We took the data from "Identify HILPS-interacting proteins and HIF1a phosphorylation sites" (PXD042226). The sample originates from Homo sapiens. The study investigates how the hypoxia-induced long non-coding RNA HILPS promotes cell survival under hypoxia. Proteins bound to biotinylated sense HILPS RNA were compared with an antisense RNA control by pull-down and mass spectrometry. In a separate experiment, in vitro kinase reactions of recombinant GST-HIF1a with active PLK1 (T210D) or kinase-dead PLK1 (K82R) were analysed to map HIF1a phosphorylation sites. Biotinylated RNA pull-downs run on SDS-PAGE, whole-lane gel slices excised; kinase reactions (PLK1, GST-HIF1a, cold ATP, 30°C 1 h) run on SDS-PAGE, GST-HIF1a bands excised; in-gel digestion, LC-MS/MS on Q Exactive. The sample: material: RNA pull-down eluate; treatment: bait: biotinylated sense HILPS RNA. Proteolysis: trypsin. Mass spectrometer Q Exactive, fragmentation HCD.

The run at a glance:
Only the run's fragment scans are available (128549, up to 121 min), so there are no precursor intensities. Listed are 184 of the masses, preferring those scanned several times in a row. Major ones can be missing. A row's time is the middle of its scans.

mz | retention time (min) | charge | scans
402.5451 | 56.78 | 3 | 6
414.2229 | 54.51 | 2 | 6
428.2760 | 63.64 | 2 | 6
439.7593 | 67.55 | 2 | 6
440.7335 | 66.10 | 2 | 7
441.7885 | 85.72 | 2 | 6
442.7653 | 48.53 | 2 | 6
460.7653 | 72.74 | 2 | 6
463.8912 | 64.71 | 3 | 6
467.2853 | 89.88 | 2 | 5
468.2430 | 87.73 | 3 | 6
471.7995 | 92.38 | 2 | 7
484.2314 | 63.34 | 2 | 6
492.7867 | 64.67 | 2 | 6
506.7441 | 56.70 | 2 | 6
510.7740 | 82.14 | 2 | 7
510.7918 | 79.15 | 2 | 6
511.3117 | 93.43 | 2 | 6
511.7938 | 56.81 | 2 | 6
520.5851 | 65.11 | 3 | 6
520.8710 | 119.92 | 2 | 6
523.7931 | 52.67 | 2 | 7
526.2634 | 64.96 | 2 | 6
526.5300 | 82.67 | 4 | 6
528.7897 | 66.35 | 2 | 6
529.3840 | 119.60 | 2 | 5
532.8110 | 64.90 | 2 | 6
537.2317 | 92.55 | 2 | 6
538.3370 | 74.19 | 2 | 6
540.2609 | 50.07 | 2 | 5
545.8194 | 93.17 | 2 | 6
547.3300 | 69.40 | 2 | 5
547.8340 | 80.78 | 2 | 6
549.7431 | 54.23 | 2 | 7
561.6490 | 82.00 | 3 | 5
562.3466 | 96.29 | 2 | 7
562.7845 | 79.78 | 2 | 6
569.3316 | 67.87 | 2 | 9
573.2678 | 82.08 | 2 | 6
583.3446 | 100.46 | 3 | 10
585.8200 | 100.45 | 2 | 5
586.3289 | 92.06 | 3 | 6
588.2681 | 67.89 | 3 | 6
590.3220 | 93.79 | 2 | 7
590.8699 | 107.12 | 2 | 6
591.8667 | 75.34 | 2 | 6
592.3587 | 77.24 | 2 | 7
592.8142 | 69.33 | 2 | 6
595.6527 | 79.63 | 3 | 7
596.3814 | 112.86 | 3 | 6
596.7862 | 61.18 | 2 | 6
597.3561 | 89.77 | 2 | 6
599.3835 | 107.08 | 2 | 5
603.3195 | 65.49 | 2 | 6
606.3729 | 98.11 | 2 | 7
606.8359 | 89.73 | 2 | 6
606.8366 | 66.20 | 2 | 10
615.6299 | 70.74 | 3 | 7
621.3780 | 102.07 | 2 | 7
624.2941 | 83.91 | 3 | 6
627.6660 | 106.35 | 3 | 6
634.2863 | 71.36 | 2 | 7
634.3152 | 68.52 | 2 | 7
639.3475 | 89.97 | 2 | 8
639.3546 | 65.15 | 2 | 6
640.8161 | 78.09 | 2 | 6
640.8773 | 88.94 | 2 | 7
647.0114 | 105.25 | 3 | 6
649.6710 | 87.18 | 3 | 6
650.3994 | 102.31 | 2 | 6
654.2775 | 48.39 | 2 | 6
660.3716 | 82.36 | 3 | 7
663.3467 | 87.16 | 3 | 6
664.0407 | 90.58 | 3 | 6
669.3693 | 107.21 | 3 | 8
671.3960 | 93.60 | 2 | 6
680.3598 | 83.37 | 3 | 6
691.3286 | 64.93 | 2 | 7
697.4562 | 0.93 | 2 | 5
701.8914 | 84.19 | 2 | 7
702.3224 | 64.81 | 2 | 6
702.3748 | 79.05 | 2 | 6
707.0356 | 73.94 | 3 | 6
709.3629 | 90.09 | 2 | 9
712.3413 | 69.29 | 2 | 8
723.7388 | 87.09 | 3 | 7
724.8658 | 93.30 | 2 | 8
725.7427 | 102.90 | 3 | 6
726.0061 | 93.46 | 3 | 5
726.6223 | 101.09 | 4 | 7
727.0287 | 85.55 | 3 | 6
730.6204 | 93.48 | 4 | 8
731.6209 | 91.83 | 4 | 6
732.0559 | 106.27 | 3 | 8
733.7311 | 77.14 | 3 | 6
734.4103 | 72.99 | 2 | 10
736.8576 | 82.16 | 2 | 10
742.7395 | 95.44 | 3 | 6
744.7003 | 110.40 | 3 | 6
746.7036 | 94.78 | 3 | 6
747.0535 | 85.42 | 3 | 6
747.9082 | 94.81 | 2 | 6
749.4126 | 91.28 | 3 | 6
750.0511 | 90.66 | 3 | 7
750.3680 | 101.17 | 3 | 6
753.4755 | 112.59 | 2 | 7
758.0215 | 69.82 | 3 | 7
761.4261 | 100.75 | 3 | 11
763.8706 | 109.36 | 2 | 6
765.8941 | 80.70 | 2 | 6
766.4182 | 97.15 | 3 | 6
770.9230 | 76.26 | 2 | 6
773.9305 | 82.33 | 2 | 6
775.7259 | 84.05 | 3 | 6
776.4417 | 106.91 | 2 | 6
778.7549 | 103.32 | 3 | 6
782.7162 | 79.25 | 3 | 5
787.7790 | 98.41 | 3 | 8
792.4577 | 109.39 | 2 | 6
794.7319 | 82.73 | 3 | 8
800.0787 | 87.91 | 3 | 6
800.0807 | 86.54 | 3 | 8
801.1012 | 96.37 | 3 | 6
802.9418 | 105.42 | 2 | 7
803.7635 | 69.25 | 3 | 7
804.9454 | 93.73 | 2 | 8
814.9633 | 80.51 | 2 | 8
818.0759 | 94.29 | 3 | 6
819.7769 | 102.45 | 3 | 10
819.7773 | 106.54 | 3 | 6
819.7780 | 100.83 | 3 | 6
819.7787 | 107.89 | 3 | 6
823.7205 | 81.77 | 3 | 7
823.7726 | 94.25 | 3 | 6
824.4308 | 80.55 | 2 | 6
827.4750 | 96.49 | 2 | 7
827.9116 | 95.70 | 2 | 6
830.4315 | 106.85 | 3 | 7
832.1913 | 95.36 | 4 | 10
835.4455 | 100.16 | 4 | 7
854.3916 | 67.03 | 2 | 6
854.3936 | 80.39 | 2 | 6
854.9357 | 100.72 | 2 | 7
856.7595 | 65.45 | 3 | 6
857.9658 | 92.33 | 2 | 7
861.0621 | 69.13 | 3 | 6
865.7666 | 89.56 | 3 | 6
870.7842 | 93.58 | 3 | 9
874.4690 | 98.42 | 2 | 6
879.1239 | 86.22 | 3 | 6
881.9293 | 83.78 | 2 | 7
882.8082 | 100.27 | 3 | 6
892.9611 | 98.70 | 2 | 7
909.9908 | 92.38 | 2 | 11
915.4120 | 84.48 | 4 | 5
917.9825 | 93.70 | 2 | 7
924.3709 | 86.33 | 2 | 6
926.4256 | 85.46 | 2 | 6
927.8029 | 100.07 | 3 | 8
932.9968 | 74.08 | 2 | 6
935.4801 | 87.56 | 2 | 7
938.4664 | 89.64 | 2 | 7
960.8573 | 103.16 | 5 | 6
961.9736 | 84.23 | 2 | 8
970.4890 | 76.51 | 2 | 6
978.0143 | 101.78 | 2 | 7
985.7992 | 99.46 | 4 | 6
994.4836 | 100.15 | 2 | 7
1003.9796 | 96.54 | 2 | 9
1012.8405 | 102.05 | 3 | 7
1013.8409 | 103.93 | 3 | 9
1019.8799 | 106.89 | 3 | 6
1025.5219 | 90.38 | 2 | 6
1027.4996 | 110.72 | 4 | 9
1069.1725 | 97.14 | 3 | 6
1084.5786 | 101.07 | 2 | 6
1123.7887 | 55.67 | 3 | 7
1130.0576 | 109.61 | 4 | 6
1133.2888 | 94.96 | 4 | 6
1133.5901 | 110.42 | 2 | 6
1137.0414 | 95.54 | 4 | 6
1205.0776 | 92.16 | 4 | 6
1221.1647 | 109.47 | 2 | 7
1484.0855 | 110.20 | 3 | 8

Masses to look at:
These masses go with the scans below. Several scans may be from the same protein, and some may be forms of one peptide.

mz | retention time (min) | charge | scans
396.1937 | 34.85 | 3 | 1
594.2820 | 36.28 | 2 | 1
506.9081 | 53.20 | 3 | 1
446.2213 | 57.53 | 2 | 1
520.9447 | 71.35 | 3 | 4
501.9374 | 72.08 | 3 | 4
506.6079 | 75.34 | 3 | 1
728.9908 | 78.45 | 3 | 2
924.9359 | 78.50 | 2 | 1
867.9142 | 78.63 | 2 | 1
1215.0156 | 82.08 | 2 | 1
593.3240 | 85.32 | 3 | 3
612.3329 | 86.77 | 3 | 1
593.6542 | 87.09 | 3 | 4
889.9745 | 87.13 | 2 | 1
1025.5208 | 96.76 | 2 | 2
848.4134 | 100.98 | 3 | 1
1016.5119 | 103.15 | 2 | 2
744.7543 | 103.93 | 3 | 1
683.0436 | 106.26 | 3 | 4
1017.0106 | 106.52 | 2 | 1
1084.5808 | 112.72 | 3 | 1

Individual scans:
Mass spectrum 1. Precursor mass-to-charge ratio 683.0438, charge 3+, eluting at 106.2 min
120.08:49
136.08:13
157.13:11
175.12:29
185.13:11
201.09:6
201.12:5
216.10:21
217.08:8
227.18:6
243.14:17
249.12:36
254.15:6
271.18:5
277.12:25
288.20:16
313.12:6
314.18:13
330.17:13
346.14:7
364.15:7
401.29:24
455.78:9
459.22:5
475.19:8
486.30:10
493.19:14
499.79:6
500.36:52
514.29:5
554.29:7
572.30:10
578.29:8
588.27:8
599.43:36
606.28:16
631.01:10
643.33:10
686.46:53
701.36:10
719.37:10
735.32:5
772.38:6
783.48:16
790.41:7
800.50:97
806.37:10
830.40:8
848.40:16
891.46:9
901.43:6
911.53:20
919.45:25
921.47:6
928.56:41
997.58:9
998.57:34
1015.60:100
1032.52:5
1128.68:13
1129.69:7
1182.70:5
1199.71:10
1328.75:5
Fragment ions:
175.12 → y1
288.20 → y2
401.29 → y3
500.36 → y4
599.43 → y5
686.46 → y6
800.50 → y7
928.56 → y8
1015.60 → y9
1128.68 → y10
1199.71 → y11
1328.75 → y12
277.12 → b2
364.15 → b3
493.19 → b4
606.28 → b5
719.37 → b6
848.40 → b7
919.45 → b8
1032.52 → b9
271.18 → y2-NH3
783.48 → y7-NH3
911.53 → y8-NH3
455.78 → y8-H2O²⁺
997.58 → y9-H2O
998.57 → y9-NH3
499.79 → y9-NH3²⁺
1182.70 → y11-NH3
346.14 → b3-H2O
475.19 → b4-H2O
588.27 → b5-H2O
701.36 → b6-H2O
830.40 → b7-H2O
901.43 → b8-H2O
249.12 → a2
578.29 → a5
157.13 → AI-CO internal
185.13 → AI internal
201.09 → EA internal
201.12 → IS internal
216.10 → SQ internal
217.08 → ES internal
227.18 → IL internal
243.14 → EI internal
314.18 → LEA internal
120.08 → immonium F
Call: FESEILEAISQNSVVIIR
Estimated confidence: 0.99
Alternative assignments: n/a

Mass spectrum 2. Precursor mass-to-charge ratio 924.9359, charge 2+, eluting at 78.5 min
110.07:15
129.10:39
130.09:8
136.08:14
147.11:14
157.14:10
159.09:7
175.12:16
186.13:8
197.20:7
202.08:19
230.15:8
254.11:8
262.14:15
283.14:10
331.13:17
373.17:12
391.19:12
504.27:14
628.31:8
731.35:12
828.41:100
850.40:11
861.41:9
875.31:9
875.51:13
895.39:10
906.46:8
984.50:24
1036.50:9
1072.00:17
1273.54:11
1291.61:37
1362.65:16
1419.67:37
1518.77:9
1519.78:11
Fragment ions:
175.12 → y1
731.35 → y6
828.41 → y7
984.50 → y9
1291.61 → y12
1362.65 → y13
1419.67 → y14
1518.77 → y15
202.08 → b2
331.13 → b3
373.17 → SEVG internal
136.08 → immonium Y
159.09 → immonium W
1519.78 → y15+i
Call: NSEVGASGYGVPGPTWDR
Estimated confidence: 0.99
Alternative assignments: n/a

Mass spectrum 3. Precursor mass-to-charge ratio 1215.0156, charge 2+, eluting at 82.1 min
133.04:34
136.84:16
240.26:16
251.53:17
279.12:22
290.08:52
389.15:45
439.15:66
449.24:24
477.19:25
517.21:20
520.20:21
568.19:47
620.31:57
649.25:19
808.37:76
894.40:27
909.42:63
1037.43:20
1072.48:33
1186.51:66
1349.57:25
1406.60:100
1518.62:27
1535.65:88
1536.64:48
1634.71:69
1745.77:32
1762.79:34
Fragment ions:
449.24 → y4
620.31 → y6
808.37 → y8
909.42 → y9
1072.48 → y10
1186.51 → y11
1349.57 → y12
1406.60 → y13
1535.65 → y14
1634.71 → y15
1762.79 → y16
279.12 → b2
439.15 → b3
568.19 → b4
894.40 → b7
1518.62 → y14-NH3
1745.77 → y16-NH3
649.25 → b5-H2O
290.08 → C(cam)E internal
389.15 → C(cam)EV internal
517.21 → C(cam)EVQ internal
520.20 → MC(cam)EV internal
133.04 → immonium C(cam)
Call: FMC(cam)EVQVEGYNYTGMGNSTNK
Estimated confidence: 0.99
Alternative assignments: n/a

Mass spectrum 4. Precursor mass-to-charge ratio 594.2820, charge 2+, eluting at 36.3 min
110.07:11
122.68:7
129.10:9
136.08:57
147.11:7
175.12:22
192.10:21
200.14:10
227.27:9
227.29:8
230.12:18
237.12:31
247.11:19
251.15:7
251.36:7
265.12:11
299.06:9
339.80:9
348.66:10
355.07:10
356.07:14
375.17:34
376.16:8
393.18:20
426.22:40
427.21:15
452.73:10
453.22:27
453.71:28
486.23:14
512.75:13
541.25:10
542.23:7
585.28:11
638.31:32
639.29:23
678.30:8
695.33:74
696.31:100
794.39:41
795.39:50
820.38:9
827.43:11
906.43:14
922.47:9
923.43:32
Fragment ions:
175.12 → y1
427.21 → y3
542.23 → y4
639.29 → y5
696.31 → y6
348.66 → y6²⁺
795.39 → y7
923.43 → y8
512.75 → y9²⁺
265.12 → b2
393.18 → b3
678.30 → y6-H2O
906.43 → y8-NH3
453.22 → y8-H2O²⁺
453.71 → y8-NH3²⁺
247.11 → b2-H2O
375.17 → b3-H2O
376.16 → b3-NH3
237.12 → a2
585.28 → precursor-H2O²⁺
230.12 → TQ internal
110.07 → immonium H
136.08 → immonium Y
Call: YTQVGPDHN(deam)R
Estimated confidence: 0.85
Alternative assignments: something else [0.15]

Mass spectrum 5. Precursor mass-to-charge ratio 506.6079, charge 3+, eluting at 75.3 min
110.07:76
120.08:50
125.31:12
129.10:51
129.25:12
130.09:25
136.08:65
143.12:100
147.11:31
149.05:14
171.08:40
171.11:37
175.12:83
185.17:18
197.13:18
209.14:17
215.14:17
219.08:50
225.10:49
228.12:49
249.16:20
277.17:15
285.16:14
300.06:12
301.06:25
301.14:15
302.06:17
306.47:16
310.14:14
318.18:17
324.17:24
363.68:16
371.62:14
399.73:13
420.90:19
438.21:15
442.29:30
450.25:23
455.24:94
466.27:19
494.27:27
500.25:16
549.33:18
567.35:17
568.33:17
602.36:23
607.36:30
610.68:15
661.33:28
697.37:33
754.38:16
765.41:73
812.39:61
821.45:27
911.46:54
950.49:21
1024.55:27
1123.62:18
Fragment ions:
175.12 → y1
318.18 → y2
455.24 → y3
228.12 → y3²⁺
568.33 → y4
697.37 → y5
812.39 → y6
911.46 → y7
1024.55 → y8
1123.62 → y9
171.11 → b2
494.27 → b5
607.36 → b6
821.45 → b8
950.49 → b9
438.21 → y3-NH3
143.12 → a2
225.10 → SH internal
324.17 → SHV internal
110.07 → immonium H
Call: GISHVIVDEIHE(me)R
Estimated confidence: 0.90
Alternative assignments: n/a

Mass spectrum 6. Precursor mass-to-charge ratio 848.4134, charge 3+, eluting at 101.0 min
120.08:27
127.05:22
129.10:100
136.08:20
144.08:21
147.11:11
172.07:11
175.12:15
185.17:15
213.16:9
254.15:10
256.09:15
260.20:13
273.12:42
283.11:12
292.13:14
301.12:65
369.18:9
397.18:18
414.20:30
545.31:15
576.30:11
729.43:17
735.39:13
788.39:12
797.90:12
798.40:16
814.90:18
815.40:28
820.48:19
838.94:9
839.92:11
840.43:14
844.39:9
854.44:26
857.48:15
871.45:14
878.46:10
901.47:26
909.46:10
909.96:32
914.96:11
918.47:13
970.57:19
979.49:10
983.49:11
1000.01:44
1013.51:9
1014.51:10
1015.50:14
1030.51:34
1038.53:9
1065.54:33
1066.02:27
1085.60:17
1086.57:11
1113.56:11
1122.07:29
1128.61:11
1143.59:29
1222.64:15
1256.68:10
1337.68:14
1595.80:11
Fragment ions:
175.12 → y1
545.31 → y4
729.43 → y6
857.48 → y7
970.57 → y8
1085.60 → y9
1222.64 → y10
1337.68 → y11
797.90 → y13²⁺
854.44 → y14²⁺
918.47 → y15²⁺
1000.01 → y16²⁺
1065.54 → y17²⁺
1122.07 → y18²⁺
172.07 → b1
301.12 → b2
414.20 → b3
909.46 → y15-H2O²⁺
909.96 → y15-NH3²⁺
1113.56 → y18-NH3²⁺
283.11 → b2-H2O
397.18 → b3-NH3
144.08 → a1
273.12 → a2
292.13 → YQ internal
136.08 → immonium Y
798.40 → y13²⁺+i
Call: (cam)-NELMYQLEQDHDLQAILQER
Estimated confidence: 0.75
Alternative assignments: NE(cam)LMYQLEQDHDLQAILQER [0.10]; something else [0.15]

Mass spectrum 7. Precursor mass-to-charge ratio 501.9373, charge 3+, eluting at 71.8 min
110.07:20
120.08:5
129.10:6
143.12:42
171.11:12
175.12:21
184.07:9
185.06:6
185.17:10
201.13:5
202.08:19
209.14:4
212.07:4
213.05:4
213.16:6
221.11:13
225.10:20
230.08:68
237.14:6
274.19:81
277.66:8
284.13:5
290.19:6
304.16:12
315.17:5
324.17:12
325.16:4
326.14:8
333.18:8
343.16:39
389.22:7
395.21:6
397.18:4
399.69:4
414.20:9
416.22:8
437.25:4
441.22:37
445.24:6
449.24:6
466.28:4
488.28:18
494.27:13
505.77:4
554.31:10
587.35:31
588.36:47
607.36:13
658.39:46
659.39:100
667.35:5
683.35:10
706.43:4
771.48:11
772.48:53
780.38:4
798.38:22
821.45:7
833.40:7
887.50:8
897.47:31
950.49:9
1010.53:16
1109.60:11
Relative to scan 5, the neutral mass is about 14.01 Da lighter. Shared peaks include that scan's b2, b5, b6, b8, b9 and y1. Shifted by that mass, divided by the ion's charge: that scan's y2 to 304.16, y3 to 441.22, y3²⁺ to 221.11, y4 to 554.31, y5 to 683.35.
Fragment ions:
175.12 → y1
304.16 → y2
441.22 → y3
221.11 → y3²⁺
554.31 → y4
277.66 → y4²⁺
683.35 → y5
798.38 → y6
399.69 → y6²⁺
897.47 → y7
1010.53 → y8
505.77 → y8²⁺
1109.60 → y9
416.22 → y10³⁺
667.35 → y11²⁺
445.24 → y11³⁺
171.11 → b2
395.21 → b4
494.27 → b5
607.36 → b6
706.43 → b7
821.45 → b8
950.49 → b9
333.18 → y5-H2O²⁺
780.38 → y6-H2O
143.12 → a2
466.28 → a5
324.17 → SHV internal
437.25 → ISHV internal
110.07 → immonium H
Call: GISHVIVDEIHER
Estimated confidence: 0.99
Alternative assignments: n/a
Likely interfering peptide: NDLAVVDVR, charge 2, m/z 500.78; its peaks: b2 230.08, y2 274.19, b3 343.16, y3 389.22, b4 414.20, y4 488.28, y5 587.35, y6 658.39, y7 771.48

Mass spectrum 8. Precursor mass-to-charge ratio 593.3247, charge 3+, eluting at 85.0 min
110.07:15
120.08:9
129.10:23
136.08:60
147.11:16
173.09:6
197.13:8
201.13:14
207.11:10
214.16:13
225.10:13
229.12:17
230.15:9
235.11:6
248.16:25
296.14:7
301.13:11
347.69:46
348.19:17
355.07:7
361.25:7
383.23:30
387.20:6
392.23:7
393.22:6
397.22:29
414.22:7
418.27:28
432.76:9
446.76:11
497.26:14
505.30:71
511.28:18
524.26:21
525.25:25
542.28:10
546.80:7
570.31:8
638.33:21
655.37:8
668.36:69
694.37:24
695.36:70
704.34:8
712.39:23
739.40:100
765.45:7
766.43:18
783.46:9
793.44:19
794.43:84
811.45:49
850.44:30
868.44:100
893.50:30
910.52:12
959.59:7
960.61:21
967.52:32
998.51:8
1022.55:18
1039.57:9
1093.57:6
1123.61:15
Fragment ions:
147.11 → y1
248.16 → y2
361.25 → y3
418.27 → y4
505.30 → y5
668.36 → y6
739.40 → y7
868.44 → y8
967.52 → y9
1123.61 → y11
655.37 → b5
712.39 → b6
811.45 → b7
910.52 → b8
1039.57 → b9
129.10 → y1-H2O
230.15 → y2-H2O
201.13 → y4-NH3²⁺
850.44 → y8-H2O
387.20 → b3-H2O
524.26 → b4-H2O
525.25 → b4-NH3
638.33 → b5-NH3
694.37 → b6-H2O
695.36 → b6-NH3
347.69 → b6-H2O²⁺
793.44 → b7-H2O
794.43 → b7-NH3
397.22 → b7-H2O²⁺
893.50 → b8-NH3
446.76 → b8-H2O²⁺
1022.55 → b9-NH3
511.28 → b9-H2O²⁺
1093.57 → b10-NH3
546.80 → b10-H2O²⁺
214.16 → a2
783.46 → a7
207.11 → AY-CO internal
229.12 → VE internal
235.11 → AY internal
301.13 → YH internal
414.22 → LYH internal
110.07 → immonium H
136.08 → immonium Y
Call: QLYHLGVVEAYSGLTK
Estimated confidence: 0.99
Alternative assignments: n/a

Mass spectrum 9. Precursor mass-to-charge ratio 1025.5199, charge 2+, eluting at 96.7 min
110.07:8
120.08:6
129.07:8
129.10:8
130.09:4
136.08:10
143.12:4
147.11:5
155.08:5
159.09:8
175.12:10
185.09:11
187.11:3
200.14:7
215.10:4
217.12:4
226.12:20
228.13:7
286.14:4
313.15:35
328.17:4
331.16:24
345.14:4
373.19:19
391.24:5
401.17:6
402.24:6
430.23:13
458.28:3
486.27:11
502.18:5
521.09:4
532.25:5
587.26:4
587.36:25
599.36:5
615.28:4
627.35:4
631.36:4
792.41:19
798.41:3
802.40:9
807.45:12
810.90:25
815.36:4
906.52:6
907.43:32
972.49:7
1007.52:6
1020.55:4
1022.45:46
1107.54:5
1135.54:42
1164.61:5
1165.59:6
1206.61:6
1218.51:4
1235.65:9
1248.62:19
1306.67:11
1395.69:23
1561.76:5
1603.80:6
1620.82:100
Fragment ions:
175.12 → y1
532.25 → y4
792.41 → y6
907.43 → y7
1022.45 → y8
1135.54 → y9
1248.62 → y10
1395.69 → y11
1620.82 → y13
810.90 → y13²⁺
331.16 → b3
430.23 → b4
802.40 → b7
1603.80 → y13-NH3
185.09 → b2-H2O
313.15 → b3-H2O
402.24 → a4
200.14 → QV-CO internal
226.12 → PQ internal
228.13 → QV internal
373.19 → PQF internal
486.27 → PQFI internal
120.08 → immonium F
Call: TTQVPQFILDDFIQNDR
Estimated confidence: 0.99
Alternative assignments: n/a

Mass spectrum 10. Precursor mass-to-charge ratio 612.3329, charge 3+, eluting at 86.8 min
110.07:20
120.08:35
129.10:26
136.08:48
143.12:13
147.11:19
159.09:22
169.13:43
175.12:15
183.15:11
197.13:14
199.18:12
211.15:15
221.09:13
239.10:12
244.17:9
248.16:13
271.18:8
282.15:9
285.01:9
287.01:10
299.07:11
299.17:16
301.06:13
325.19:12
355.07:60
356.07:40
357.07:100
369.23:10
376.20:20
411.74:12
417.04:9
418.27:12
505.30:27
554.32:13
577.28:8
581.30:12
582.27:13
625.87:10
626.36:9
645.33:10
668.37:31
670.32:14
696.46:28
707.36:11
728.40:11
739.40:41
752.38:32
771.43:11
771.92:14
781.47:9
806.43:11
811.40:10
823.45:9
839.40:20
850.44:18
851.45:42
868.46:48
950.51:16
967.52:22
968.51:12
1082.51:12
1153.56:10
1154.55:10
Fragment ions:
147.11 → y1
248.16 → y2
418.27 → y4
505.30 → y5
668.37 → y6
739.40 → y7
868.46 → y8
299.17 → b2
129.10 → y1-H2O
850.44 → y8-H2O
282.15 → b2-NH3
582.27 → b4-NH3
752.38 → b6-NH3
376.20 → b6-H2O²⁺
851.45 → b7-NH3
950.51 → b8-NH3
271.18 → a2
110.07 → immonium H
136.08 → immonium Y
Call: (cam)-QLYHLGVVEAYSGLTK
Estimated confidence: 0.30
Alternative assignments: QLYH(cam)LGVVEAYSGLTK [0.25]; something else [0.45]

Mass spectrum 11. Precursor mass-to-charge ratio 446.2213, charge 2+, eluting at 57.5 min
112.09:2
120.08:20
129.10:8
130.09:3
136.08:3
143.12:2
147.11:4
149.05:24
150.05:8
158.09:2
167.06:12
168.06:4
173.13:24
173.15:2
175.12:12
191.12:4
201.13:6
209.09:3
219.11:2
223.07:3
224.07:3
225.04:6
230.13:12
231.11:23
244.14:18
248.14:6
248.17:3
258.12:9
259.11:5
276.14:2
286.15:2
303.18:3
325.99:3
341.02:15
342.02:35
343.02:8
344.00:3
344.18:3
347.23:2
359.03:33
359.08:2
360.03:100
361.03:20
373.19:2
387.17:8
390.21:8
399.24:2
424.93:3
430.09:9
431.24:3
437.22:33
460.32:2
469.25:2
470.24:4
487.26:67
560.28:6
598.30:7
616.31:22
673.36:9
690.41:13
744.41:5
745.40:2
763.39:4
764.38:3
Fragment ions:
175.12 → y1
303.18 → y2
390.21 → y3
487.26 → y4
244.14 → y4²⁺
616.31 → y5
763.39 → y6
276.14 → b2
158.09 → y1-NH3
286.15 → y2-NH3
373.19 → y3-NH3
469.25 → y4-H2O
470.24 → y4-NH3
598.30 → y5-H2O
258.12 → b2-H2O
259.11 → b2-NH3
387.17 → b3-H2O
437.22 → precursor-H2O²⁺
112.09 → immonium R-NH3
120.08 → immonium F
Call: QFEPSQR
Estimated confidence: 0.99
Alternative assignments: n/a

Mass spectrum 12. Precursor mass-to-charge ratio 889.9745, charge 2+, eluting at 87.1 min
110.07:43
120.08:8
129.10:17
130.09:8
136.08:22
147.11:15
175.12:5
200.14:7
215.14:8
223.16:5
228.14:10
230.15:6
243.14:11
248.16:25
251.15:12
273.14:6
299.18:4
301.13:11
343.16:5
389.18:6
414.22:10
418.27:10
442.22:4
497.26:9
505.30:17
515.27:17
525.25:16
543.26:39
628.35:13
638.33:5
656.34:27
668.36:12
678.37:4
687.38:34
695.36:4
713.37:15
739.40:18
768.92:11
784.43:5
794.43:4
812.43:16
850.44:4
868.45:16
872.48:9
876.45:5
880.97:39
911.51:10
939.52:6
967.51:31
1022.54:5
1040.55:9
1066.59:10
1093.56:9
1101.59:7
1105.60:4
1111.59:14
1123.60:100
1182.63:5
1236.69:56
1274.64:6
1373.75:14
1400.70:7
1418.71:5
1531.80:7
Compared with scan 8, the neutral mass is about 0.98 Da heavier. The peaks in common include that scan's y2, y4, y5, y6, y7, y8, y9 and y11. Moved by the same mass: scan 8's b5 to 656.34, b6 to 713.37, b7 to 812.43, b8 to 911.51, b9 to 1040.55.
Fragment ions:
147.11 → y1
248.16 → y2
418.27 → y4
505.30 → y5
668.36 → y6
739.40 → y7
868.45 → y8
967.51 → y9
1066.59 → y10
1123.60 → y11
1236.69 → y12
1373.75 → y13
687.38 → y13²⁺
768.92 → y14²⁺
243.14 → b2
543.26 → b4
656.34 → b5
713.37 → b6
812.43 → b7
911.51 → b8
1040.55 → b9
1111.59 → b10
1274.64 → b11
1418.71 → b13
1531.80 → b14
129.10 → y1-H2O
130.09 → y1-NH3
230.15 → y2-H2O
850.44 → y8-H2O
1105.60 → y11-H2O
678.37 → y13-H2O²⁺
525.25 → b4-H2O
638.33 → b5-H2O
695.36 → b6-H2O
794.43 → b7-H2O
1022.54 → b9-H2O
1093.56 → b10-H2O
1400.70 → b13-H2O
215.14 → a2
515.27 → a4
628.35 → a5
880.97 → precursor-H2O²⁺
223.16 → HL-CO internal
251.15 → HL internal
273.14 → YH-CO internal
301.13 → YH internal
414.22 → LYH internal
110.07 → immonium H
136.08 → immonium Y
Call: Q(deam)LYHLGVVEAYSGLTK
Estimated confidence: 0.99
Alternative assignments: n/a

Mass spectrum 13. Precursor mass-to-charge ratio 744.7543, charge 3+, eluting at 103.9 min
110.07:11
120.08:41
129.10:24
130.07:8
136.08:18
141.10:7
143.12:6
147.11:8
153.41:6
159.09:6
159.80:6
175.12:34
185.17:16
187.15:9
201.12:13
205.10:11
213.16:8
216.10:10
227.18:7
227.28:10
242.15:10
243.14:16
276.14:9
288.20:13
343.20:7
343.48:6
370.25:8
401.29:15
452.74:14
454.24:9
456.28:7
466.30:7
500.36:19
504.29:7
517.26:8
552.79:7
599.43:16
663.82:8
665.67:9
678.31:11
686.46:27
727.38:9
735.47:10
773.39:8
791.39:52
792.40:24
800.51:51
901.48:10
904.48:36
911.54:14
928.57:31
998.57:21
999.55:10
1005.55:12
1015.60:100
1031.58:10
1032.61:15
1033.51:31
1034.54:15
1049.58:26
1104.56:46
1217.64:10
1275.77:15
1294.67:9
Fragment ions:
175.12 → y1
288.20 → y2
401.29 → y3
500.36 → y4
599.43 → y5
686.46 → y6
800.51 → y7
928.57 → y8
1015.60 → y9
678.31 → b5
791.39 → b6
904.48 → b7
452.74 → b7²⁺
1033.51 → b8
517.26 → b8²⁺
1104.56 → b9
552.79 → b9²⁺
1217.64 → b10
911.54 → y8-NH3
998.57 → y9-NH3
773.39 → b6-H2O
185.17 → VI-CO internal
201.12 → IS internal
213.16 → VI internal
216.10 → SQ internal
227.18 → IL internal
243.14 → LE internal
120.08 → immonium F
Call: KFESE(cam)ILEAISQNSVVIIR
Estimated confidence: 0.35
Alternative assignments: KFE(cam)SEILEAISQNSVVIIR [0.35]; something else [0.30]

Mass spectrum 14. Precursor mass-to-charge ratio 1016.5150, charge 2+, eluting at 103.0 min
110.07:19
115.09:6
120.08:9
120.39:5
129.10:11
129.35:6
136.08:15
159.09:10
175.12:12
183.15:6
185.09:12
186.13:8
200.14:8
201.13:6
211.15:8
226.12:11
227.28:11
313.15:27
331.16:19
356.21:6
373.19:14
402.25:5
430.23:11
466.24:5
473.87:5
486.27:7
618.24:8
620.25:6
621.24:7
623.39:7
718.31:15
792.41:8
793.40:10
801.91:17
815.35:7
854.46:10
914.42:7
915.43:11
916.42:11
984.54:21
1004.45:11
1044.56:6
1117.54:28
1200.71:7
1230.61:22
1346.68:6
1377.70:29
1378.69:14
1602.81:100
Fragment ions:
175.12 → y1
792.41 → y6
1004.45 → y8
1117.54 → y9
1230.61 → y10
1377.70 → y11
1602.81 → y13
801.91 → y13²⁺
331.16 → b3
430.23 → b4
793.40 → y13-NH3²⁺
185.09 → b2-H2O
313.15 → b3-H2O
226.12 → PQ internal
373.19 → PQF internal
486.27 → PQFI internal
120.08 → immonium F
Call: TTQVPQFILD(-h2o)DFIQNDR
Estimated confidence: 0.45
Alternative assignments: TTQVPQFILDD(-h2o)FIQNDR [0.45]

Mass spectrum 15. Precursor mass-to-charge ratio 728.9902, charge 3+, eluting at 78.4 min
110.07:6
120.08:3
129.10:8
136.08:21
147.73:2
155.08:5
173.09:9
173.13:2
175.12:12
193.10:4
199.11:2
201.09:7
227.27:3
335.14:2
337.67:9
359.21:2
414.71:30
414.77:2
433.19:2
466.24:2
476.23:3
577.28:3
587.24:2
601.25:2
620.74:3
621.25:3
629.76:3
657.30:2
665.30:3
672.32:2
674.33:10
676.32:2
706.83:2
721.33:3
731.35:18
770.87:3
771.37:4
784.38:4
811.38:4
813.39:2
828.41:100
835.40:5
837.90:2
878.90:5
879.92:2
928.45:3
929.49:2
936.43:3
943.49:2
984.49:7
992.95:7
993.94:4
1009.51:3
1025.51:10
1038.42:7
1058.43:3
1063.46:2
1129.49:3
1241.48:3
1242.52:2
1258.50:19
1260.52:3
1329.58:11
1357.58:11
Fragment ions: -
Call: no peptide assigned

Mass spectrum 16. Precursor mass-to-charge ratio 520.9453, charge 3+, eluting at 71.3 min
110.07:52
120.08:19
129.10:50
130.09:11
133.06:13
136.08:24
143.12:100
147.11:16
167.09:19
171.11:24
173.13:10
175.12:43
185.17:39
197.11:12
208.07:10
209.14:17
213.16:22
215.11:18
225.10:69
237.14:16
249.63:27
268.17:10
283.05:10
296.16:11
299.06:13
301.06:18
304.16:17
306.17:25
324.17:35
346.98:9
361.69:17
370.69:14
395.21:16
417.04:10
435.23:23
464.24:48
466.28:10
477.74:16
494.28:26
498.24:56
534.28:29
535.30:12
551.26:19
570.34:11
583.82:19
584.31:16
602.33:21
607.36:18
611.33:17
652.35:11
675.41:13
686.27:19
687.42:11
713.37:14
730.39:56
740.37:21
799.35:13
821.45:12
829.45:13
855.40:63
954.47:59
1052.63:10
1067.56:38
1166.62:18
Compared with scan 7, the neutral mass is about 57.02 Da heavier. Recurring here: that scan's b2, b4, b5, b6, b8, y1 and y2. Shifted by that mass, divided by the ion's charge: scan 7's y3 to 498.24, y3²⁺ to 249.63, y4 to 611.33, y4²⁺ to 306.17, y5 to 740.37.
Fragment ions:
175.12 → y1
304.16 → y2
498.24 → y3
249.63 → y3²⁺
611.33 → y4
306.17 → y4²⁺
740.37 → y5
370.69 → y5²⁺
855.40 → y6
954.47 → y7
477.74 → y7²⁺
1067.56 → y8
534.28 → y8²⁺
1166.62 → y9
583.82 → y9²⁺
652.35 → y10²⁺
435.23 → y10³⁺
464.24 → y11³⁺
171.11 → b2
395.21 → b4
494.28 → b5
607.36 → b6
821.45 → b8
361.69 → y5-H2O²⁺
143.12 → a2
466.28 → a5
185.17 → VI-CO internal
197.11 → SH-CO internal
209.14 → HV-CO internal
213.16 → VI internal
215.11 → VD internal
225.10 → SH internal
237.14 → HV internal
324.17 → SHV internal
110.07 → immonium H
Call: GISHVIVDEIH(cam)ER
Estimated confidence: 0.70
Alternative assignments: something else [0.30]

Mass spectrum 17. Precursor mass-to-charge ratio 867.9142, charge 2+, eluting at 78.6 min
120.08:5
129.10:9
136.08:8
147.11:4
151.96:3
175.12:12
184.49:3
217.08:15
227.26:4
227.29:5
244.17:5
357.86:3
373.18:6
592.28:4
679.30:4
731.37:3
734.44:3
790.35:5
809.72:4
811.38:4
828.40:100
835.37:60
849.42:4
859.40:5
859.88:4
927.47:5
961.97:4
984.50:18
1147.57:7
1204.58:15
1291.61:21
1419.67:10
Compared with scan 2, the neutral mass is about 114.04 Da lighter. Recurring here: that scan's y1, y6, y7, y9, y12 and y14. Moved by the same mass: that scan's b3 to 217.08 (b2 here).
Fragment ions:
175.12 → y1
731.37 → y6
828.40 → y7
927.47 → y8
984.50 → y9
1147.57 → y10
1204.58 → y11
1291.61 → y12
1419.67 → y14
217.08 → b2
373.18 → b4
811.38 → y7-NH3
790.35 → b9-H2O
859.40 → precursor-NH3²⁺
136.08 → immonium Y
Call: SEVGASGYGVPGPTWDR
Estimated confidence: 0.99
Alternative assignments: n/a

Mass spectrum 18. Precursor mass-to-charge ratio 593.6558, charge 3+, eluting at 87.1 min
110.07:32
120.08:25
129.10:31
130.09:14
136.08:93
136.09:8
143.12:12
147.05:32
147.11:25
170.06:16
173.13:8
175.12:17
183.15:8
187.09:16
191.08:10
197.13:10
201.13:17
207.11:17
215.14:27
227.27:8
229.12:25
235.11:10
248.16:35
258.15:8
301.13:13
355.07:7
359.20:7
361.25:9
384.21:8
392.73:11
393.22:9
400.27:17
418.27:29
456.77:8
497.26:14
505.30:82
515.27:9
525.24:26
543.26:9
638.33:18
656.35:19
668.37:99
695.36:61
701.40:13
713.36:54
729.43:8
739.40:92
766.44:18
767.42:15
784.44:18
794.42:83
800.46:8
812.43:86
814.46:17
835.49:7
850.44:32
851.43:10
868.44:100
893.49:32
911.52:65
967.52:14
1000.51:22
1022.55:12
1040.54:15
The same neutral mass as scan 12, at another charge and at about the same time. Shared peaks include that scan's y1, y2, y4, y5, y6, y7, y8 and y9.
Fragment ions:
147.11 → y1
248.16 → y2
361.25 → y3
418.27 → y4
505.30 → y5
668.37 → y6
739.40 → y7
868.44 → y8
967.52 → y9
543.26 → b4
656.35 → b5
713.36 → b6
812.43 → b7
1040.54 → b9
129.10 → y1-H2O
130.09 → y1-NH3
201.13 → y4-NH3²⁺
850.44 → y8-H2O
851.43 → y8-NH3
525.24 → b4-H2O
638.33 → b5-H2O
695.36 → b6-H2O
794.42 → b7-H2O
893.49 → b8-H2O
1022.55 → b9-H2O
215.14 → a2
784.44 → a7
229.12 → VE internal
258.15 → SGL internal
301.13 → YH internal
359.20 → SGLT internal
110.07 → immonium H
136.08 → immonium Y
Call: Q(deam)LYHLGVVEAYSGLTK
Estimated confidence: 0.99
Alternative assignments: n/a

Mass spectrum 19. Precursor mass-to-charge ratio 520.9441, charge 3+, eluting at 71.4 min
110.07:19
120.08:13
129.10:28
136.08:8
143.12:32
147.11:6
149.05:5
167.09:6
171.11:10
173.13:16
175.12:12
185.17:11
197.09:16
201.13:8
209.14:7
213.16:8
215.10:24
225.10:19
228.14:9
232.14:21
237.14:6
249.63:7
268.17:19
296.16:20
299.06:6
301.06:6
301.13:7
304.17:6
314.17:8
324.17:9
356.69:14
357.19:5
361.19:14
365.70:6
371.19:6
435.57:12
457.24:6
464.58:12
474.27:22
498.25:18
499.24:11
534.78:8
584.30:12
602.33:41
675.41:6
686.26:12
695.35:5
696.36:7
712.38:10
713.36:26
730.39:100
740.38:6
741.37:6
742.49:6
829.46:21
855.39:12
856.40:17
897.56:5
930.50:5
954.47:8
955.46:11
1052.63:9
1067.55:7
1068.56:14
Fragment ions:
175.12 → y1
361.19 → y2
498.25 → y3
249.63 → y3²⁺
740.38 → y5
954.47 → y7
1067.55 → y8
171.11 → b2
143.12 → a2
110.07 → immonium H
Call: GISHVIVDEIHE(cam)R
Estimated confidence: 0.35
Alternative assignments: GISHVIVDEIH(cam)ER [0.35]; something else [0.30]

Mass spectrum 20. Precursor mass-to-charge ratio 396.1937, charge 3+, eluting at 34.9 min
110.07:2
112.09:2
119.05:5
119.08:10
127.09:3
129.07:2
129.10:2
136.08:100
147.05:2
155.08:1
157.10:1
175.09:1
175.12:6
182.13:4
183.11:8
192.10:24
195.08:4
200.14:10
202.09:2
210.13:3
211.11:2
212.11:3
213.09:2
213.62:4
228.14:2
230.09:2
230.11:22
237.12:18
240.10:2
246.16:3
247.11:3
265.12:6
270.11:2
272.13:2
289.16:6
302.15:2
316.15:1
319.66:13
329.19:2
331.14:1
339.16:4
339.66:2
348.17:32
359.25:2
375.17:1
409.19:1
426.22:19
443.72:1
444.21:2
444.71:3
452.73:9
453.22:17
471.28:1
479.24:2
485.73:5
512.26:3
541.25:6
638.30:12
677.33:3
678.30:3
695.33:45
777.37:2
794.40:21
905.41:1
Against scan 4, this peptide measures about 0.99 Da lighter. The peaks in common include that scan's b2 and y1. Shifted by that mass, divided by the ion's charge: scan 4's y3 to 426.22, y4 to 541.25, y5 to 638.30, y6 to 695.33, y6²⁺ to 348.17.
Fragment ions:
175.12 → y1
289.16 → y2
426.22 → y3
213.62 → y3²⁺
541.25 → y4
638.30 → y5
319.66 → y5²⁺
695.33 → y6
348.17 → y6²⁺
794.40 → y7
512.26 → y9²⁺
265.12 → b2
272.13 → y2-NH3
409.19 → y3-NH3
678.30 → y6-NH3
339.16 → y6-H2O²⁺
777.37 → y7-NH3
452.73 → y8-H2O²⁺
453.22 → y8-NH3²⁺
247.11 → b2-H2O
375.17 → b3-H2O
237.12 → a2
127.09 → GP-CO internal
129.10 → VG-CO internal
155.08 → GP internal
157.10 → VG internal
200.14 → QV-CO internal
212.11 → TQ-H2O internal
213.09 → PD internal
228.14 → QV internal
230.11 → TQ internal
270.11 → GPD internal
329.19 → TQV internal
110.07 → immonium H
112.09 → immonium R-NH3
136.08 → immonium Y
Call: YTQVGPDHNR
Estimated confidence: 0.99
Alternative assignments: n/a

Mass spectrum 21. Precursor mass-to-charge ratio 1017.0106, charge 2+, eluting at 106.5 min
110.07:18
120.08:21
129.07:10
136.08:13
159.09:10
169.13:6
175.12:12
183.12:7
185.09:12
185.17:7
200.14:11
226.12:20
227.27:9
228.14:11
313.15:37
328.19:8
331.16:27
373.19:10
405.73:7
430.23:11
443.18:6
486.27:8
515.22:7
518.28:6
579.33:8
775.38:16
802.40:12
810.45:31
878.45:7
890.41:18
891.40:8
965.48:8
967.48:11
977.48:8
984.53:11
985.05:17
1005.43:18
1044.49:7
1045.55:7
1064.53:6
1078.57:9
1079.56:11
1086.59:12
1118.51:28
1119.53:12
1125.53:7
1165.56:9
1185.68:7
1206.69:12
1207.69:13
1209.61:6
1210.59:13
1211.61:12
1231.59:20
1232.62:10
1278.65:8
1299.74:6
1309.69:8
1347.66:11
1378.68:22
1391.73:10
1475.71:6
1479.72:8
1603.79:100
Fragment ions:
175.12 → y1
515.22 → y4
775.38 → y6
890.41 → y7
1005.43 → y8
1118.51 → y9
1231.59 → y10
1378.68 → y11
1603.79 → y13
331.16 → b3
430.23 → b4
802.40 → b7
185.09 → b2-H2O
313.15 → b3-H2O
200.14 → QV-CO internal
226.12 → PQ internal
228.14 → QV internal
373.19 → PQF internal
486.27 → PQFI internal
120.08 → immonium F
Call: TTQVPQFILDDFIQN(-nh3)DR
Estimated confidence: 0.40
Alternative assignments: TTQVPQFILDDFIQ(-nh3)NDR [0.30]; something else [0.30]

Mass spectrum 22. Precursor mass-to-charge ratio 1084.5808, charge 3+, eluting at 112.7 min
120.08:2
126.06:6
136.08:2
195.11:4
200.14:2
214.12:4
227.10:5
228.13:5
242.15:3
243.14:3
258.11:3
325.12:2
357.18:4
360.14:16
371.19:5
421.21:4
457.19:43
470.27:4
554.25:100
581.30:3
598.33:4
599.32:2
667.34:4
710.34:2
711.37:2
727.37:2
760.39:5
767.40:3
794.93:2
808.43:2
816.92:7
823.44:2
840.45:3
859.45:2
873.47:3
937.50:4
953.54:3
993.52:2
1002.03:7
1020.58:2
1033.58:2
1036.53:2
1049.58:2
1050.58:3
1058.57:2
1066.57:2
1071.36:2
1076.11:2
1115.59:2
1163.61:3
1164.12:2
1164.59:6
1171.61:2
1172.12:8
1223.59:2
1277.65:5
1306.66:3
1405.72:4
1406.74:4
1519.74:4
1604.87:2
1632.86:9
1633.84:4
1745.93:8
Fragment ions:
360.14 → y3
457.19 → y4
554.25 → y5
667.34 → y6
214.12 → b2
1036.53 → b9
1164.59 → b10
1277.65 → b11
1405.72 → b12
1519.74 → b13
760.39 → b13²⁺
1632.86 → b14
816.92 → b14²⁺
1745.93 → b15
873.47 → b15²⁺
937.50 → b16²⁺
1002.03 → b17²⁺
1058.57 → b18²⁺
1115.59 → b19²⁺
1172.12 → b20²⁺
808.43 → b14-NH3²⁺
993.52 → b17-NH3²⁺
1049.58 → b18-H2O²⁺
1163.61 → b20-NH3²⁺
195.11 → PP internal
200.14 → NL-CO internal
227.10 → PE internal
228.13 → NL internal
242.15 → QL internal
243.14 → LE internal
258.11 → QE internal
357.18 → QDL internal
371.19 → IQE internal
421.21 → PPPE internal
470.27 → ELNL internal
1406.74 → b12+i
Call: VNLSQDLEHQLQNIIQELNLEILPPPED
Estimated confidence: 0.90
Alternative assignments: n/a

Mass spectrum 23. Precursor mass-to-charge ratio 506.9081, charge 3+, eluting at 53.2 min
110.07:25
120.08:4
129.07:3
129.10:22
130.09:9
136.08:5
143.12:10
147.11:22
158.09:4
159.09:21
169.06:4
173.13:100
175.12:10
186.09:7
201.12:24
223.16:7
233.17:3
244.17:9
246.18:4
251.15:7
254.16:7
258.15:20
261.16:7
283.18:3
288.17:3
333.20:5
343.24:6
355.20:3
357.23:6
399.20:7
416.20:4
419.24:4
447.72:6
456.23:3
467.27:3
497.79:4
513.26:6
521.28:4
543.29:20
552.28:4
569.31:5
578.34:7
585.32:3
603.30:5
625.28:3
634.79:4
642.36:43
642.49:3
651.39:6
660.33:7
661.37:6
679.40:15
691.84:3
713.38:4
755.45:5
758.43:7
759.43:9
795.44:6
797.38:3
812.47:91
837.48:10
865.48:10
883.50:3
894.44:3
Fragment ions:
175.12 → y1
456.23 → y3
513.26 → y4
660.33 → y5
797.38 → y6
399.20 → y6²⁺
894.44 → y7
447.72 → y7²⁺
634.79 → y10²⁺
251.15 → b2
625.28 → b5
158.09 → y1-NH3
223.16 → a2
110.07 → immonium H
120.08 → immonium F
Call: HLEMNPHFGSH(cam)R
Estimated confidence: 0.35
Alternative assignments: something else [0.65]

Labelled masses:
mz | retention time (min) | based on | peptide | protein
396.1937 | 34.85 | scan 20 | YTQVGPDHNR | DHX9
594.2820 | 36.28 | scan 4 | YTQVGPDHN(deam)R | DHX9
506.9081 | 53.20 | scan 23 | HLEMNPHFGSH(cam)R (only a guess) | DHX9, if the peptide is right
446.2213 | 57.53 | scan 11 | QFEPSQR | DHX9
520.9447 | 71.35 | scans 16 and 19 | GISHVIVDEIH(cam)ER (uncertain) | DHX9, if the peptide is right
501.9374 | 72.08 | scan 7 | GISHVIVDEIHER | DHX9
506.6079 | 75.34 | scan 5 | GISHVIVDEIHE(me)R | DHX9
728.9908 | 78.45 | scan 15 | unknown | -
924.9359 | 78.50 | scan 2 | NSEVGASGYGVPGPTWDR | DHX9
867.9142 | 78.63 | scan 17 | SEVGASGYGVPGPTWDR | DHX9
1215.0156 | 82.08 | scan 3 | FMC(cam)EVQVEGYNYTGMGNSTNK | DHX9
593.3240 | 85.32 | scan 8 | QLYHLGVVEAYSGLTK | DHX9
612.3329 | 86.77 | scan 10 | (cam)-QLYHLGVVEAYSGLTK (only a guess) | DHX9, if the peptide is right
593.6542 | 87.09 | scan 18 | Q(deam)LYHLGVVEAYSGLTK | DHX9
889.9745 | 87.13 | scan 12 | Q(deam)LYHLGVVEAYSGLTK | DHX9
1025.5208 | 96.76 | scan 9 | TTQVPQFILDDFIQNDR | DHX9
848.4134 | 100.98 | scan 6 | (cam)-NELMYQLEQDHDLQAILQER (site uncertain) | DHX9
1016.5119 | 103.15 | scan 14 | TTQVPQFILD(-h2o)DFIQNDR (site uncertain) | DHX9
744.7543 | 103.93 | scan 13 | KFESE(cam)ILEAISQNSVVIIR (only a guess) | DHX9, if the peptide is right
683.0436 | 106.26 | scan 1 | FESEILEAISQNSVVIIR | DHX9
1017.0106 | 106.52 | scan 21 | TTQVPQFILDDFIQN(-nh3)DR (only a guess) | DHX9, if the peptide is right
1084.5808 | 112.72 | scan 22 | VNLSQDLEHQLQNIIQELNLEILPPPED | DHX9

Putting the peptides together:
- Scans 1, 2, 3, 4, 5, 6, 7, 8, 9, 11, 12, 14, 17, 18, 20 and 22: 11 peptides of ATP-dependent RNA helicase A (DHX9, Q08211). These scans cover residues 34-54, 124-141, 200-209, 249-264, 276-303, 317-323, 366-385, 393-410, 418-434 and 504-516 of its 1270 residues. Scans 10, 13, 16, 19, 21 and 23 may belong here too.